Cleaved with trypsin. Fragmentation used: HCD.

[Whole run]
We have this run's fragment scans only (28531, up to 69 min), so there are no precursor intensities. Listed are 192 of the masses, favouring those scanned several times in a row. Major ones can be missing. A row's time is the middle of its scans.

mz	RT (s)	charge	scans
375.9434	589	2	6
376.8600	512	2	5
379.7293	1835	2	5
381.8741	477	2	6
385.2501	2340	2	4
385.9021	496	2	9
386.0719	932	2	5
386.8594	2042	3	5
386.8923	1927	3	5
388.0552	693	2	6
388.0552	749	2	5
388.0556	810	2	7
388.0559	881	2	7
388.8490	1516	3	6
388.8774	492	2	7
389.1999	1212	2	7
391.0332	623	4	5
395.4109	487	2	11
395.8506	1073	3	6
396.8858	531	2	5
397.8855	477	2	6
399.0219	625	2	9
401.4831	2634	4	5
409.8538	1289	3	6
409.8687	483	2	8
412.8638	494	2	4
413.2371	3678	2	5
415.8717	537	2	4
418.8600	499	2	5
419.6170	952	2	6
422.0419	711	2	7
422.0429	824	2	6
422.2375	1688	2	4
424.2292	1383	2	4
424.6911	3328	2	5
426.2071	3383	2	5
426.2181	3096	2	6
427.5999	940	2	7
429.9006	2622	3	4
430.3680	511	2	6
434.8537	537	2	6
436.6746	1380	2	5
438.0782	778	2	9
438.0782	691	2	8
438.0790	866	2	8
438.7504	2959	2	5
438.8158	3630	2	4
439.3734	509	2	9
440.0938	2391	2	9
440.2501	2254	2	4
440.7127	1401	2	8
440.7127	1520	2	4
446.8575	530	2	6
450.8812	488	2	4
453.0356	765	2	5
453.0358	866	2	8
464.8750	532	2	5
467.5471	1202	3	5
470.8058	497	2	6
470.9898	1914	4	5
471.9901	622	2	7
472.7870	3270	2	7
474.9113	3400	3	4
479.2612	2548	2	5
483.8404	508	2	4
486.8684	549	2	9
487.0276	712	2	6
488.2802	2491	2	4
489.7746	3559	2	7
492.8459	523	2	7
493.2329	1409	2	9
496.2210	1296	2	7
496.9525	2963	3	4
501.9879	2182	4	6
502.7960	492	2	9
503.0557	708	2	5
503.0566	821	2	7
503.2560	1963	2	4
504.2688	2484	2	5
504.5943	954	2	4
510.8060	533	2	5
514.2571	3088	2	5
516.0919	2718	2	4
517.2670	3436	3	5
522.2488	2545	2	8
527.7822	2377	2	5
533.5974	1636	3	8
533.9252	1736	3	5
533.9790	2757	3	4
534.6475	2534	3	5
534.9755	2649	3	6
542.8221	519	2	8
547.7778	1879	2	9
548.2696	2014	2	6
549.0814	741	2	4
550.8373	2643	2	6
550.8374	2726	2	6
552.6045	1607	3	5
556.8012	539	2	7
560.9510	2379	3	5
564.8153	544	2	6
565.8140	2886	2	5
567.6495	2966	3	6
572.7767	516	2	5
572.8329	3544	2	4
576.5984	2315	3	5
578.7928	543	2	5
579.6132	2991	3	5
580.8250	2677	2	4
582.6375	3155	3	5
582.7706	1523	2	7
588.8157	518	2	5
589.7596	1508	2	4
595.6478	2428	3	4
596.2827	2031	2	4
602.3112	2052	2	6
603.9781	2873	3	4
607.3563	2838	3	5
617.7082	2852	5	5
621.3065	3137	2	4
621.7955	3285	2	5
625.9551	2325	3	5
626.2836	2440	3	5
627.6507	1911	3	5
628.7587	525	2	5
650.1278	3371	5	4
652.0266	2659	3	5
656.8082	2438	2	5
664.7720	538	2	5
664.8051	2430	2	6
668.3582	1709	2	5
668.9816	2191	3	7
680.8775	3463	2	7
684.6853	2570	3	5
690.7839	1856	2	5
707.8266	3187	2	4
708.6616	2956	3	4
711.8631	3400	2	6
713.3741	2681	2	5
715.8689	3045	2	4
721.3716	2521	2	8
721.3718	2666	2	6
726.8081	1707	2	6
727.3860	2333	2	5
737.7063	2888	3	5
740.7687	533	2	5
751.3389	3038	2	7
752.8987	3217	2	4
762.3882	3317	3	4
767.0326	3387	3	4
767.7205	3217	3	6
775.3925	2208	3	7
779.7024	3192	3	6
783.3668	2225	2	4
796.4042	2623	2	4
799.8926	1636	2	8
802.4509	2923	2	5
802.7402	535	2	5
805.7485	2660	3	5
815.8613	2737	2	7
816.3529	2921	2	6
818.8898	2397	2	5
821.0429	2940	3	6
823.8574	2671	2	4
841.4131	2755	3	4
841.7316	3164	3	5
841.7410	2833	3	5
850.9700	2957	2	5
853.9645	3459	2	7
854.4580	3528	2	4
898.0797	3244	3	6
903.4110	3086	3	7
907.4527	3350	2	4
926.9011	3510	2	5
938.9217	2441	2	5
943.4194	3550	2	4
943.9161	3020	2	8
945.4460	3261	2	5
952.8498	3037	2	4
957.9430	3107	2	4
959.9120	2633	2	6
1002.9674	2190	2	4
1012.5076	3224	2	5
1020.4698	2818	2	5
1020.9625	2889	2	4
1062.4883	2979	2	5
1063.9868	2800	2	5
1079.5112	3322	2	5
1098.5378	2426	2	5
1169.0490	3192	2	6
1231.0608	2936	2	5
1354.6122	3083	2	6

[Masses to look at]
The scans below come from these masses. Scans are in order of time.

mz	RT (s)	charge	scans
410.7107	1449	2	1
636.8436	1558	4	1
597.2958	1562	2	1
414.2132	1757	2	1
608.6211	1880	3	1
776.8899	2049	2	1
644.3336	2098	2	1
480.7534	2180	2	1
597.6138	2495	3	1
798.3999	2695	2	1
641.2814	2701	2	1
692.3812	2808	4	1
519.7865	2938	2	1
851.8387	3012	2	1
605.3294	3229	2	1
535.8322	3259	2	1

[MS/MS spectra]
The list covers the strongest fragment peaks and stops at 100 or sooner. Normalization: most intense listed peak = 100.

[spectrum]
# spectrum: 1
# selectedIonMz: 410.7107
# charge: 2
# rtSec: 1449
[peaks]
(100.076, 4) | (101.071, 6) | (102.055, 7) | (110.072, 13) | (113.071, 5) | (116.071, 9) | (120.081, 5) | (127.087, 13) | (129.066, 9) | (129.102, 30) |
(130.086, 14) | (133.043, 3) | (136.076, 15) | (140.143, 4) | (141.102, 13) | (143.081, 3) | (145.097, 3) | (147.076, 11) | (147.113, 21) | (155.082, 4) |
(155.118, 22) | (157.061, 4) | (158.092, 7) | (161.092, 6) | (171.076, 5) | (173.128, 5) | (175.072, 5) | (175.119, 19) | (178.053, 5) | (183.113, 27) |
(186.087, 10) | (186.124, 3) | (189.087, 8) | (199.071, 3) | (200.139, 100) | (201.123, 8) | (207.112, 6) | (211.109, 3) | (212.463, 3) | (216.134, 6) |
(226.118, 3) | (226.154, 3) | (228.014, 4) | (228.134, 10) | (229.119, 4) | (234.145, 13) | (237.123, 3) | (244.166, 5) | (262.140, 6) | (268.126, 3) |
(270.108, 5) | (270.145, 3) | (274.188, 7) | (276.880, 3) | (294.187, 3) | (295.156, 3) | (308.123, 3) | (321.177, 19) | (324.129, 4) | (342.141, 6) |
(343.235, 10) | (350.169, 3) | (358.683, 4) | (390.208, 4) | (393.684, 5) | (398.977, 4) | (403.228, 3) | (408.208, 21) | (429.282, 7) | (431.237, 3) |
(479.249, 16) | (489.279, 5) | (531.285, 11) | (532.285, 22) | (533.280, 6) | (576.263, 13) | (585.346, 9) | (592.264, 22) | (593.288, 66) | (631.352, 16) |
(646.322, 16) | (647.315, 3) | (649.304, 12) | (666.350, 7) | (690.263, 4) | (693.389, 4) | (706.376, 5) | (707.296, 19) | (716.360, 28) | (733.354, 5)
Peak assignments: 147.113 = y1, 234.145 = y2, 321.177 = y3, 408.208 = y4, 479.249 = y5, 593.288 = y6, 706.376 = y7, 228.134 = b2, 129.102 = y1-H2O, 130.086 = y1-NH3, 216.134 = y2-H2O, 576.263 = y6-NH3, 211.109 = b2-NH3, 200.139 = a2
Peptide call: NINASSSK
Estimated probability: 0.99

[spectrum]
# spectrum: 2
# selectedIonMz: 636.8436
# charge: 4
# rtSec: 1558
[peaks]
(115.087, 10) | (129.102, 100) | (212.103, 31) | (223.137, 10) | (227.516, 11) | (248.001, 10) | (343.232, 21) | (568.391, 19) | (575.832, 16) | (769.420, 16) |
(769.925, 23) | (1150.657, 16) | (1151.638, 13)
Peak assignments: 343.232 = y3, 1150.657 = y12, 575.832 = y12²⁺, 769.420 = y16²⁺, 129.102 = y1-H2O, 769.925 = y16²⁺ M+1
Peptide call: AKPN[+0.9840]PSPSARGDSKPAAGSAQPKPVK
Estimated probability: 0.60

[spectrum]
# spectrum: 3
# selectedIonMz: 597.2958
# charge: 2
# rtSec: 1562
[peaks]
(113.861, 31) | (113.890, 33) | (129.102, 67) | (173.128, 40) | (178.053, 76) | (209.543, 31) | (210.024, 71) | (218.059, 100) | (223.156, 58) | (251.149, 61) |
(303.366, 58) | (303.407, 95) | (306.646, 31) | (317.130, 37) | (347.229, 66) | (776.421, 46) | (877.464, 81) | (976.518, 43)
Peak assignments: 776.421 = y7, 877.464 = y8, 976.518 = y9, 218.059 = b2, 317.130 = b3, 129.102 = y1-H2O
Peptide call: GC[+57.0215]VTSEADVKK
Estimated probability: 0.90

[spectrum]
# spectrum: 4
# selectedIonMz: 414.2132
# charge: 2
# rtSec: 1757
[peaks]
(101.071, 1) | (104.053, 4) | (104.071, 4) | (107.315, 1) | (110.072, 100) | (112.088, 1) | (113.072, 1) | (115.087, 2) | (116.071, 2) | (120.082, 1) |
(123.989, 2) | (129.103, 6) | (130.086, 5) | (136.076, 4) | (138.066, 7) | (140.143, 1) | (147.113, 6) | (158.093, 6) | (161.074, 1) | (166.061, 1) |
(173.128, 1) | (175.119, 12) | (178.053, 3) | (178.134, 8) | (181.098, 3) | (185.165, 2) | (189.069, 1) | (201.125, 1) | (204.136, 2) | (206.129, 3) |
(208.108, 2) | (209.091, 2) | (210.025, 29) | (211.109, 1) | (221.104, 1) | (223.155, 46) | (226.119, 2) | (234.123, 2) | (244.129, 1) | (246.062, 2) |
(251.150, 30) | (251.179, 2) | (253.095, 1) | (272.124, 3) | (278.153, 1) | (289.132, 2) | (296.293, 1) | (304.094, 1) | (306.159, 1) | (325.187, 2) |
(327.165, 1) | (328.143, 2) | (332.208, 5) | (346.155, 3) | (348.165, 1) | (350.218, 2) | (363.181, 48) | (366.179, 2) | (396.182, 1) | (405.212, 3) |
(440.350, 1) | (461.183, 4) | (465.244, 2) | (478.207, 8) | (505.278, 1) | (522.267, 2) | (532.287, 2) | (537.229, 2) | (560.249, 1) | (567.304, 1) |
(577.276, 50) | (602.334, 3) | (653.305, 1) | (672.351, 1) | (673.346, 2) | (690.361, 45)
Peak assignments: 175.119 = y1, 306.159 = y2, 363.181 = y3, 478.207 = y4, 577.276 = y5, 690.361 = y6, 251.150 = b2, 350.218 = b3, 465.244 = b4, 522.267 = b5, 653.305 = b6, 158.093 = y1-NH3, 289.132 = y2-NH3, 346.155 = y3-NH3, 461.183 = y4-NH3, 560.249 = y5-NH3, 672.351 = y6-H2O, 332.208 = b3-H2O, 223.155 = a2, 405.212 = precursor-H2O²⁺, 161.074 = int GM-CO, 189.069 = int GM, 272.124 = int VDG, 304.094 = int DGM, 104.053 = immonium M, 110.072 = immonium H, 112.088 = immonium R-NH3
Peptide call: HLVDGMR
Estimated probability: 0.99

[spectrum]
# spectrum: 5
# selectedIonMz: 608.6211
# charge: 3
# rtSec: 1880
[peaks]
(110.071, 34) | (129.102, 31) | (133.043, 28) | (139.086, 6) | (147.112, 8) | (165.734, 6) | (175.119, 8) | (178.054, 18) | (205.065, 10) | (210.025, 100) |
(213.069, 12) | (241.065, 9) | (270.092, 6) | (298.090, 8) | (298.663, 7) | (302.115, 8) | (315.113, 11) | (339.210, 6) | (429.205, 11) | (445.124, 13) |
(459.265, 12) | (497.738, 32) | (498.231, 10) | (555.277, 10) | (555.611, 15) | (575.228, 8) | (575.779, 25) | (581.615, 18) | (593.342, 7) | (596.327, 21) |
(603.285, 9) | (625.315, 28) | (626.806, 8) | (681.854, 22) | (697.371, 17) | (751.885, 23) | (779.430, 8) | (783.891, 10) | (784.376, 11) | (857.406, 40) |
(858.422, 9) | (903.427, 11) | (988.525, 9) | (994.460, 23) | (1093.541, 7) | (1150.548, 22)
Peak assignments: 175.119 = y1, 459.265 = y4, 596.327 = y5, 298.663 = y5²⁺, 697.371 = y6, 857.406 = y7, 429.205 = y7²⁺, 994.460 = y8, 497.738 = y8²⁺, 1093.541 = y9, 1150.548 = y10, 575.779 = y10²⁺, 625.315 = y11²⁺, 681.854 = y12²⁺, 783.891 = y14²⁺, 555.277 = y15³⁺, 315.113 = b3, 575.228 = b5, 751.885 = y14-CH4SO²⁺, 133.043 = a1, 205.065 = int GM[+15.9949], 302.115 = int PGM[+15.9949], 110.071 = immonium H, 555.611 = y15³⁺ M+1
Peptide call: C[+57.0215]PGM[+15.9949]LVGVHC[+57.0215]THGINR
Estimated probability: 0.99

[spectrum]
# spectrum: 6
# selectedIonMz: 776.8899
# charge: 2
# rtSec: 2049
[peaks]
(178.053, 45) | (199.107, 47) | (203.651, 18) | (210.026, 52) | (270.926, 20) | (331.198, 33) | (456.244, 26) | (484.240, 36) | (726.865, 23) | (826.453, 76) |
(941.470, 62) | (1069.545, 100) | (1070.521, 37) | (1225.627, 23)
Peak assignments: 826.453 = y7, 1069.545 = y9, 1225.627 = y11, 199.107 = b2, 484.240 = b5, 456.244 = a5
Peptide call: TPEGVQN[+0.9840]ALQQNPR
Estimated probability: 0.90

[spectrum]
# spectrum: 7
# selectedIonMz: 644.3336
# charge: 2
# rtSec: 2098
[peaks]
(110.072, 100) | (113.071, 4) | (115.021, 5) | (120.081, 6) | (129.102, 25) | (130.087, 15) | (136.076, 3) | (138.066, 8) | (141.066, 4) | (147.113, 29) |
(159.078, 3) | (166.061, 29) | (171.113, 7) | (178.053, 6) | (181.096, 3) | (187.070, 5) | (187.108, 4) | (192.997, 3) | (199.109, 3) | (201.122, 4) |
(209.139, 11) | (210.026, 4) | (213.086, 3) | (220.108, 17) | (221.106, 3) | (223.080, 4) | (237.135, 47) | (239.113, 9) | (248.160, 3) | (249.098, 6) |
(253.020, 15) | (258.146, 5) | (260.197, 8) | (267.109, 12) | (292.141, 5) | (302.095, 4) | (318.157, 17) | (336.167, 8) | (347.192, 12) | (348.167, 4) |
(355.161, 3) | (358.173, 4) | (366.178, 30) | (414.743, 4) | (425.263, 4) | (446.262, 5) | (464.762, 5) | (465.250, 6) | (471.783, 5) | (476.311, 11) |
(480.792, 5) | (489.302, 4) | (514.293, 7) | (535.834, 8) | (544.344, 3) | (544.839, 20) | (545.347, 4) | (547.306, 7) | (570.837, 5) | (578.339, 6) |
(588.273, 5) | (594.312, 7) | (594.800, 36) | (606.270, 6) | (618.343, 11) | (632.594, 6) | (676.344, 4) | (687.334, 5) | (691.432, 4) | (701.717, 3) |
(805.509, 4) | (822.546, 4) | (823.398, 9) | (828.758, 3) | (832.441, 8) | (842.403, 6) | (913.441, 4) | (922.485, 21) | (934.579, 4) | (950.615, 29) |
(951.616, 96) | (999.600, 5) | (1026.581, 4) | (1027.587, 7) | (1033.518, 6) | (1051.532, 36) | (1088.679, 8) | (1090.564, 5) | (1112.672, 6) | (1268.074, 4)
Peak assignments: 147.113 = y1, 347.192 = y3, 446.262 = y4, 547.306 = y5, 676.344 = y6, 922.485 = y8, 1051.532 = y9, 594.800 = y10²⁺, 237.135 = b2, 366.178 = b3, 465.250 = b4, 842.403 = b7, 129.102 = y1-H2O, 130.087 = y1-NH3, 258.146 = y2-H2O, 1033.518 = y9-H2O, 348.167 = b3-H2O, 594.312 = b5-H2O, 209.139 = a2, 171.113 = int VA, 201.122 = int TV, 239.113 = int HE-CO, 249.098 = int HE-H2O, 267.109 = int HE, 110.072 = immonium H, 120.081 = immonium F
Peptide call: VHEVFETVAEK
Estimated probability: 0.99

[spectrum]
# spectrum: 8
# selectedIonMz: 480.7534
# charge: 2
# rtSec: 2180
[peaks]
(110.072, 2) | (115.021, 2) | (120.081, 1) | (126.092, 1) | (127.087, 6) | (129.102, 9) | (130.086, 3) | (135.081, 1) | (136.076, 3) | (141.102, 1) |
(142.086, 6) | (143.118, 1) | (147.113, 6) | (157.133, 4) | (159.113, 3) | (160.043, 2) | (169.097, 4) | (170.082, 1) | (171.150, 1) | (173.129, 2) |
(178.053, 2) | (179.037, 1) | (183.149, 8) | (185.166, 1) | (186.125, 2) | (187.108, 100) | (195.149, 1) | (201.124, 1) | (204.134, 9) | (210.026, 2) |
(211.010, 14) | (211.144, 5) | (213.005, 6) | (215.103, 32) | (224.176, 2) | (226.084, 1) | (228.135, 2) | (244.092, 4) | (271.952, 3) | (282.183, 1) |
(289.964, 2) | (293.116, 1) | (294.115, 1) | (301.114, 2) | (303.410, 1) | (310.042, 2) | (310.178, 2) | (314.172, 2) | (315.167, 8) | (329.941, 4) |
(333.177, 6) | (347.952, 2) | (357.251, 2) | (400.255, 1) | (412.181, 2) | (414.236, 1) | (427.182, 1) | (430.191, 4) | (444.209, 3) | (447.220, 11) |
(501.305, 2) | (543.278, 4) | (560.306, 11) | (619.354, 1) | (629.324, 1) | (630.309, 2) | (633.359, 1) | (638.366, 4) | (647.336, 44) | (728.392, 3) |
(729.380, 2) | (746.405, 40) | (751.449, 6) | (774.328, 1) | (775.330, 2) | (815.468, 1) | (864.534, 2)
Peak assignments: 147.113 = y1, 204.134 = y2, 333.177 = y3, 447.220 = y4, 560.306 = y5, 647.336 = y6, 746.405 = y7, 215.103 = b2, 314.172 = b3, 129.102 = y1-H2O, 130.086 = y1-NH3, 186.125 = y2-H2O, 315.167 = y3-H2O, 430.191 = y4-NH3, 543.278 = y5-NH3, 629.324 = y6-H2O, 630.309 = y6-NH3, 728.392 = y7-H2O, 729.380 = y7-NH3, 414.236 = y8-H2O²⁺, 187.108 = a2, 173.129 = int SL-CO, 201.124 = int SL, 226.084 = int NE-H2O, 228.135 = int LN, 244.092 = int NE, 301.114 = int NEG, 444.209 = int SLNE
Peptide call: DVVSLNEGK
Estimated probability: 0.99

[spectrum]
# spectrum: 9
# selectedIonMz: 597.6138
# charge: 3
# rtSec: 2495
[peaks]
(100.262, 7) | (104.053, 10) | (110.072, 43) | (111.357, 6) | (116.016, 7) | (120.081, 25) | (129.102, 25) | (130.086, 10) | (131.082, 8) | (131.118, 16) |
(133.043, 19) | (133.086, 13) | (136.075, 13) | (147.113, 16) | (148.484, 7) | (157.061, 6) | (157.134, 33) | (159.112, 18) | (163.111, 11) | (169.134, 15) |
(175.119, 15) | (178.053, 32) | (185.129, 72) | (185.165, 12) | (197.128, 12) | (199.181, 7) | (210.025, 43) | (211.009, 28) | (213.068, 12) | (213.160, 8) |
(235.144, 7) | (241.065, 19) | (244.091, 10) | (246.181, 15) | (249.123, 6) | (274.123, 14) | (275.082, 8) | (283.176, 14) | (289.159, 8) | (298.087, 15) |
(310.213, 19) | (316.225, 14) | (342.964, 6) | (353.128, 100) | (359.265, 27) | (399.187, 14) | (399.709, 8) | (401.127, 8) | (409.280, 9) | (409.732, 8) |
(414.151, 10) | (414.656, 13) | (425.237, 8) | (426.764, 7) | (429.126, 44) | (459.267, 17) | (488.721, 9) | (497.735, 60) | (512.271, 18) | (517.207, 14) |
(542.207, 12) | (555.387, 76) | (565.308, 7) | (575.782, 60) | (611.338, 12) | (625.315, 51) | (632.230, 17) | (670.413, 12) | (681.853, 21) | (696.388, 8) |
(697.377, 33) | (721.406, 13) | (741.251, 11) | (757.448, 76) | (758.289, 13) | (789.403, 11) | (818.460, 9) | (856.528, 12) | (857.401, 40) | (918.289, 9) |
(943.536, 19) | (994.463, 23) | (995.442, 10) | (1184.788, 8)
Compared with scan 5, the neutral mass is about 33.02 Da lighter. The peaks in common include that scan's y4, y6, y7, y8, y8²⁺, y10²⁺, y11²⁺ and y12²⁺. Moved by the same mass: scan 5's b5 to 542.207.
Peak assignments: 175.119 = y1, 289.159 = y2, 459.267 = y4, 697.377 = y6, 857.401 = y7, 994.463 = y8, 497.735 = y8²⁺, 575.782 = y10²⁺, 625.315 = y11²⁺, 681.853 = y12²⁺, 241.065 = b2, 298.087 = b3, 429.126 = b4, 542.207 = b5, 488.721 = y8-H2O²⁺, 116.016 = a1, 213.068 = a2, 104.053 = immonium M, 110.072 = immonium H, 133.043 = immonium C(cam)
Peptide call: C[+39.9949]PGMLVGVHC[+57.0215]THGINR
Estimated probability: 0.75

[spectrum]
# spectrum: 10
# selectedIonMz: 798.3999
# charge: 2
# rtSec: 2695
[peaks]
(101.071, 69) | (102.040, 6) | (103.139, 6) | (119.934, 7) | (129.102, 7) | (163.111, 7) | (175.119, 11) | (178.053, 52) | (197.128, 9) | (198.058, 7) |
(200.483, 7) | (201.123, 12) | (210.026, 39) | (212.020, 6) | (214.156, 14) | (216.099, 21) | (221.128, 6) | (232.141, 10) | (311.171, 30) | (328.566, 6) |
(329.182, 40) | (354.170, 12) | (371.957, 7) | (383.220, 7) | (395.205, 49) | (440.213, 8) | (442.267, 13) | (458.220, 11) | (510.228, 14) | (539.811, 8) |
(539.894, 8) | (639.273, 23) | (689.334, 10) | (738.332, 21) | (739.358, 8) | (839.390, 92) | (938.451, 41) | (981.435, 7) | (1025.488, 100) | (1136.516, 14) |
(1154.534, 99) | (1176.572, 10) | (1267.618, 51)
Peak assignments: 175.119 = y1, 232.141 = y2, 395.205 = y3, 510.228 = y4, 639.273 = y5, 839.390 = y7, 938.451 = y8, 1025.488 = y9, 1154.534 = y10, 1267.618 = y11, 201.123 = b2, 329.182 = b3, 442.267 = b4, 1136.516 = y10-H2O, 689.334 = y12-H2O²⁺, 311.171 = b3-H2O, 216.099 = int SQ, 101.071 = immonium Q
Peptide call: LSQLESVTVEDYGR
Estimated probability: 0.99

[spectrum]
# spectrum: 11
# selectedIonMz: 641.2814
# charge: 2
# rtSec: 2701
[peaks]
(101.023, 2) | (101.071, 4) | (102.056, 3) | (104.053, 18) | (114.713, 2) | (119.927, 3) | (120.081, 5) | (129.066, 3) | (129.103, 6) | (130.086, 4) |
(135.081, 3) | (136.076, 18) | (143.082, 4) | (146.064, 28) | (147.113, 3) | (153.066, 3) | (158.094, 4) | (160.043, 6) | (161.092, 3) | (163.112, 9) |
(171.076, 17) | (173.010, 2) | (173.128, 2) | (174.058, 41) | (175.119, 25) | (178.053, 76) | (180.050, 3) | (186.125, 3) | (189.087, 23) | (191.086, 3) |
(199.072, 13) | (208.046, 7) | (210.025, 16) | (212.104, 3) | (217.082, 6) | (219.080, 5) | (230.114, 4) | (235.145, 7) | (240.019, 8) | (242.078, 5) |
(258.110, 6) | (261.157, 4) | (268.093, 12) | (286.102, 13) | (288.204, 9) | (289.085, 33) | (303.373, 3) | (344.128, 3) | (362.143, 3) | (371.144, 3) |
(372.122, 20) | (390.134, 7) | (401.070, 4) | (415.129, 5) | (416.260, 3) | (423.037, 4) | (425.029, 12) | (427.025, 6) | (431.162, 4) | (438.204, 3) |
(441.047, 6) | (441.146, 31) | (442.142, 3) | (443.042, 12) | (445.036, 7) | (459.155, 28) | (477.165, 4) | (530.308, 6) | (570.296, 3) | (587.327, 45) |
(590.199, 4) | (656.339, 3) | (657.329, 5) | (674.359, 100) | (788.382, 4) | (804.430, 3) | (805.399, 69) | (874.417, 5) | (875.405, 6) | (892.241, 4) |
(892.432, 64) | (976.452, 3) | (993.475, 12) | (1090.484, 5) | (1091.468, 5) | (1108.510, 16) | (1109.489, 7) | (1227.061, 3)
Peak assignments: 175.119 = y1, 288.204 = y2, 416.260 = y3, 530.308 = y4, 587.327 = y5, 674.359 = y6, 805.399 = y7, 892.432 = y8, 993.475 = y9, 1108.510 = y10, 174.058 = b1, 289.085 = b2, 390.134 = b3, 477.165 = b4, 158.094 = y1-NH3, 570.296 = y5-NH3, 657.329 = y6-NH3, 874.417 = y8-H2O, 875.405 = y8-NH3, 438.204 = y8-NH3²⁺, 976.452 = y9-NH3, 372.122 = b3-H2O, 459.155 = b4-H2O, 590.199 = b5-H2O, 146.064 = a1, 362.143 = a3, 161.092 = int TS-CO, 171.076 = int TS-H2O, 189.087 = int TS, 191.086 = int SM-CO, 199.072 = int DT-H2O, 217.082 = int DT, 219.080 = int SM, 101.071 = immonium Q, 104.053 = immonium M
Peptide call: [+42.0106]-MDTSMSGNQIR
Estimated probability: 0.99

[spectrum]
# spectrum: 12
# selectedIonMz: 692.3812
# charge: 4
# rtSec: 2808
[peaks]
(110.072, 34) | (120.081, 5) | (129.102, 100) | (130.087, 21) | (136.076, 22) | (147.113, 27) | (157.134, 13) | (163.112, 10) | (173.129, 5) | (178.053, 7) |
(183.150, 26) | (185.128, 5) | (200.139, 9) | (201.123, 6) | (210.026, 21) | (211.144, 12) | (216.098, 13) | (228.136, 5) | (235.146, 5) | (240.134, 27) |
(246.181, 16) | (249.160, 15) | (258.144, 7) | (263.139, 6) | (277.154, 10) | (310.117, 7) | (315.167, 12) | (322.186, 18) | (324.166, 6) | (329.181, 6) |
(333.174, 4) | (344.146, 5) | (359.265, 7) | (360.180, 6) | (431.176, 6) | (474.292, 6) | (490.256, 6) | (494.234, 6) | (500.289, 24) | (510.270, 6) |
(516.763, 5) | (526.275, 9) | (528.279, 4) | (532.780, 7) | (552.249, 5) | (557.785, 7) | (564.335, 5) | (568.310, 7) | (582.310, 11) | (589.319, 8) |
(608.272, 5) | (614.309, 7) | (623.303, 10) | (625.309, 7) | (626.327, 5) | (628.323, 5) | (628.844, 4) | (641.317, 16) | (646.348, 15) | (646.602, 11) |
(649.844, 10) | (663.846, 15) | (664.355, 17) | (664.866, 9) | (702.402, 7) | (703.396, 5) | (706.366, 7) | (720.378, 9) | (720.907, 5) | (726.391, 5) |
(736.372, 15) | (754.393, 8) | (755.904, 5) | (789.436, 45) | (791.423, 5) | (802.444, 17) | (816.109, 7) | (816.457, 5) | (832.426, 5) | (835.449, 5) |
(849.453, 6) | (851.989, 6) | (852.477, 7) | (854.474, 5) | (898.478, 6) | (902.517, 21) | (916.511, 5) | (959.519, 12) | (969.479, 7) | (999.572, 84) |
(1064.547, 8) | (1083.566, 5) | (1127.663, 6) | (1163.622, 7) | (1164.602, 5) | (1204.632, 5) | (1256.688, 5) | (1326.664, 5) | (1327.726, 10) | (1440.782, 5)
Peak assignments: 147.113 = y1, 246.181 = y2, 359.265 = y3, 474.292 = y4, 589.319 = y5, 702.402 = y6, 789.436 = y7, 902.517 = y8, 999.572 = y9, 500.289 = y9²⁺, 1127.663 = y10, 564.335 = y10²⁺, 1256.688 = y11, 1327.726 = y12, 720.907 = y13²⁺, 802.444 = y14²⁺, 851.989 = y15²⁺, 959.519 = y17²⁺, 646.348 = y23⁴⁺, 185.128 = b2, 322.186 = b3, 494.234 = b5, 608.272 = b6, 736.372 = b7, 849.453 = b8, 1064.547 = b10, 532.780 = b10²⁺, 1163.622 = b11, 582.310 = b11²⁺, 1326.664 = b12, 663.846 = b12²⁺, 720.378 = b13²⁺, 755.904 = b14²⁺, 1204.632 = b22²⁺, 129.102 = y1-H2O, 130.087 = y1-NH3, 360.180 = b7-NH3²⁺, 832.426 = b8-NH3, 157.134 = a2, 173.129 = int LS-CO, 183.150 = int PL-CO, 200.139 = int QV-CO, 201.123 = int LS, 211.144 = int PL, 216.098 = int SQ, 228.136 = int QV, 235.146 = int VY-CO, 240.134 = int EK-H2O, 249.160 = int YI-CO, 258.144 = int EK, 263.139 = int VY, 277.154 = int YI, 310.117 = int HGD, 315.167 = int SQV, 329.181 = int LSQ, 344.146 = int IDD, 431.176 = int SIDD, 641.317 = int PLSIDD, 110.072 = immonium H, 136.076 = immonium Y, 646.602 = y23⁴⁺ M+1
Peptide call: IAHGDNKLSQVYIAEKPLSIDDIVK
Estimated probability: 0.99

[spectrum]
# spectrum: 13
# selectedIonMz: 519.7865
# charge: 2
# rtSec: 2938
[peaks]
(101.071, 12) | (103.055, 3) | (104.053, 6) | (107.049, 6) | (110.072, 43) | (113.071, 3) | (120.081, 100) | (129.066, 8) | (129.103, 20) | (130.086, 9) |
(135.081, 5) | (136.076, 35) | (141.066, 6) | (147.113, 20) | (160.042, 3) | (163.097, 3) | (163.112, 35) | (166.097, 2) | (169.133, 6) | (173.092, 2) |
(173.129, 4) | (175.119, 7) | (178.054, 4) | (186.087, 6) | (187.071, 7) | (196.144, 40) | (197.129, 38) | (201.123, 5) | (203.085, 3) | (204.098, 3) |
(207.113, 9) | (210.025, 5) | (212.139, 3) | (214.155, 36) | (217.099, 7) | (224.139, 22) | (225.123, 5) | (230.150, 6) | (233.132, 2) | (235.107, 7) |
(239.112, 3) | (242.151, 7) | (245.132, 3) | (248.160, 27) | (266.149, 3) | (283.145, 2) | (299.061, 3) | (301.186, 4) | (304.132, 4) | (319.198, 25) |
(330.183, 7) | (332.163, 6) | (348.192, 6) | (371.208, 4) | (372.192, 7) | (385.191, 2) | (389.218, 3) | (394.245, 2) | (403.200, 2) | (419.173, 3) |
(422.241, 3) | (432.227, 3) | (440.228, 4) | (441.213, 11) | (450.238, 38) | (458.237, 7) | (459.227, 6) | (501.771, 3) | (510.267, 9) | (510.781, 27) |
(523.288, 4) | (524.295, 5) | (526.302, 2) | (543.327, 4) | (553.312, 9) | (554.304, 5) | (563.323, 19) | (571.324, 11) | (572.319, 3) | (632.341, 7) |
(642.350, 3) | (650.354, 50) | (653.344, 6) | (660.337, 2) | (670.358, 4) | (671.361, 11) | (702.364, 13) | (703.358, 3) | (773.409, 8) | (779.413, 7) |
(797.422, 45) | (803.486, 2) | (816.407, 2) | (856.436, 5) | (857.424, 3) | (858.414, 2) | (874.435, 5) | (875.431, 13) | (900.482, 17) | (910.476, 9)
Peak assignments: 147.113 = y1, 248.160 = y2, 319.198 = y3, 450.238 = y4, 563.323 = y5, 650.354 = y6, 797.422 = y7, 242.151 = b2, 389.218 = b3, 129.103 = y1-H2O, 130.086 = y1-NH3, 230.150 = y2-H2O, 301.186 = y3-H2O, 432.227 = y4-H2O, 632.341 = y6-H2O, 779.413 = y7-H2O, 224.139 = b2-H2O, 225.123 = b2-NH3, 371.208 = b3-H2O, 372.192 = b3-NH3, 458.237 = b4-H2O, 459.227 = b4-NH3, 571.324 = b5-H2O, 702.364 = b6-H2O, 773.409 = b7-H2O, 875.431 = b8-NH3, 101.071 = a1, 214.155 = a2, 510.781 = precursor-H2O²⁺, 173.092 = int AT, 173.129 = int SI-CO, 201.123 = int SI, 203.085 = int MA, 207.113 = int FS-CO, 217.099 = int FS-H2O, 235.107 = int FS, 245.132 = int IM, 304.132 = int MAT, 330.183 = int LFS-H2O, 332.163 = int SIM, 348.192 = int LFS, 403.200 = int SIMA, 104.053 = immonium M, 120.081 = immonium F
Peptide call: QLFSIMATK
Estimated probability: 0.99

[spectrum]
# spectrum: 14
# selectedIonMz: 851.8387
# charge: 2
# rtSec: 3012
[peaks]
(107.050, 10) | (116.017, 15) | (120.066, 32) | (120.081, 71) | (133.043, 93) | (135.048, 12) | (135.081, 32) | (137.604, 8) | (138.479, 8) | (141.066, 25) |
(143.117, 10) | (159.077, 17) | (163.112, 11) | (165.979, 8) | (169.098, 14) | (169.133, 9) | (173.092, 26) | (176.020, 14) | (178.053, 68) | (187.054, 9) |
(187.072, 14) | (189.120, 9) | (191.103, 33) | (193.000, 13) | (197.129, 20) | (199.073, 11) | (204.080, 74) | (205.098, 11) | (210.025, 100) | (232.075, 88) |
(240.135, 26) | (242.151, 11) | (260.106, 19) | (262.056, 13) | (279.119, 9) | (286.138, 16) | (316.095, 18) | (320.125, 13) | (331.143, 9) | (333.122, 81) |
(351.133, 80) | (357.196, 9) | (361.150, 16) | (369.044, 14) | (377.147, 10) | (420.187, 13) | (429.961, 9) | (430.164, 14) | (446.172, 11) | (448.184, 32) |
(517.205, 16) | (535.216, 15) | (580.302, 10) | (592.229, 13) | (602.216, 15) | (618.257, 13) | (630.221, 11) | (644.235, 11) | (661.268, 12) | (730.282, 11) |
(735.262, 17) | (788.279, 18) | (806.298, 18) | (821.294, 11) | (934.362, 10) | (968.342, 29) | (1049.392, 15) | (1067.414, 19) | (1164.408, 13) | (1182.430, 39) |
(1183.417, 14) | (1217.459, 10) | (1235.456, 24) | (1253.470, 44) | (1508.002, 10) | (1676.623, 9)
Peak assignments: 120.066 = y1, 191.103 = y2, 351.133 = y3, 320.125 = b3, 377.147 = b4, 448.184 = b5, 535.216 = b6, 968.342 = b10, 1067.414 = b11, 1182.430 = b12, 1253.470 = b13, 173.092 = y2-H2O, 333.122 = y3-H2O, 618.257 = y6-H2O, 517.205 = b6-H2O, 821.294 = b9-H2O, 1049.392 = b11-H2O, 1235.456 = b13-H2O, 420.187 = a5, 286.138 = int VDA, 331.143 = int AVC[+57.0215], 446.172 = int DAVC[+57.0215], 120.081 = immonium F, 133.043 = immonium C(cam)
Peptide call: DGFGASGSC[+57.0215]EVDAVC[+57.0215]AT
Estimated probability: 0.99

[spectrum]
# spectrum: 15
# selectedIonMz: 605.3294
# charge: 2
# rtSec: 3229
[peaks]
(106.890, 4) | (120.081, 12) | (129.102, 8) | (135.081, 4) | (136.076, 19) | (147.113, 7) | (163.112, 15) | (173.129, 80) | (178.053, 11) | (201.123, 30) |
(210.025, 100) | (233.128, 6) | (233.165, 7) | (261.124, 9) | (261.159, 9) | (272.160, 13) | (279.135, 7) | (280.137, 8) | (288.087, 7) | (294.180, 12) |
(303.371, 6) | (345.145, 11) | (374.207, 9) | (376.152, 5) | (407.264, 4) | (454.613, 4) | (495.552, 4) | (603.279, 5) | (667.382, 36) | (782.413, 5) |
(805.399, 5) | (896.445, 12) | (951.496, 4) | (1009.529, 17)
Peak assignments: 147.113 = y1, 294.180 = y2, 407.264 = y3, 667.382 = y5, 782.413 = y6, 896.445 = y7, 1009.529 = y8, 201.123 = b2, 129.102 = y1-H2O, 173.129 = a2, 233.128 = int PY-CO, 233.165 = int IF-CO, 261.124 = int PY, 261.159 = int IF, 374.207 = int PYI, 376.152 = int DPY, 120.081 = immonium F, 136.076 = immonium Y
Peptide call: SLLNDPYIFK
Estimated probability: 0.99

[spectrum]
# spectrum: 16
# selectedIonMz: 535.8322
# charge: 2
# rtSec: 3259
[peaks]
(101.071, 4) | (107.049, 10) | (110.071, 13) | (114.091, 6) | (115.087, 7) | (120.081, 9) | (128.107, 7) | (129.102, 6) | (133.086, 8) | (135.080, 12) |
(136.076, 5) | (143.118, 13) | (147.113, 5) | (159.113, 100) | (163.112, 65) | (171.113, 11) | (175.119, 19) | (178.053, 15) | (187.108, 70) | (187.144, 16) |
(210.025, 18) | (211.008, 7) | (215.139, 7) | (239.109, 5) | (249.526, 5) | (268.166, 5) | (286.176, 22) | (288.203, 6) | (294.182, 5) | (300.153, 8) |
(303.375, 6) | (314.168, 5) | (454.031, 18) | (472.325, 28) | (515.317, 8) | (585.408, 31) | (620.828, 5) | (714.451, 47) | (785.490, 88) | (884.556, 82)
Peak assignments: 175.119 = y1, 288.203 = y2, 472.325 = y4, 585.408 = y5, 714.451 = y6, 785.490 = y7, 884.556 = y8, 187.108 = b2, 286.176 = b3, 268.166 = b3-H2O, 159.113 = a2, 143.118 = int VA-CO, 171.113 = int VA, 300.153 = int VAE, 314.168 = int AEL
Peptide call: SVVAELALLR
Estimated probability: 0.99

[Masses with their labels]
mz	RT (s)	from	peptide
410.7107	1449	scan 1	NINASSSK
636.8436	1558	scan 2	AKPN[+0.9840]PSPSARGDSKPAAGSAQPKPVK (uncertain)
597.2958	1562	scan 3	GC[+57.0215]VTSEADVKK
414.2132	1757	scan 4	HLVDGMR
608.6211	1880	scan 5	C[+57.0215]PGM[+15.9949]LVGVHC[+57.0215]THGINR
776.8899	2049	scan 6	TPEGVQN[+0.9840]ALQQNPR
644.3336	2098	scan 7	VHEVFETVAEK
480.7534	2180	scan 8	DVVSLNEGK
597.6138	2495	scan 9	C[+39.9949]PGMLVGVHC[+57.0215]THGINR (uncertain)
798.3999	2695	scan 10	LSQLESVTVEDYGR
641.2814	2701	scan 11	[+42.0106]-MDTSMSGNQIR
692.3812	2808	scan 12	IAHGDNKLSQVYIAEKPLSIDDIVK
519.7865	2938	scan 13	QLFSIMATK
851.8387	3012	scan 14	DGFGASGSC[+57.0215]EVDAVC[+57.0215]AT
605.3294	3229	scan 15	SLLNDPYIFK
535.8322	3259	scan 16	SVVAELALLR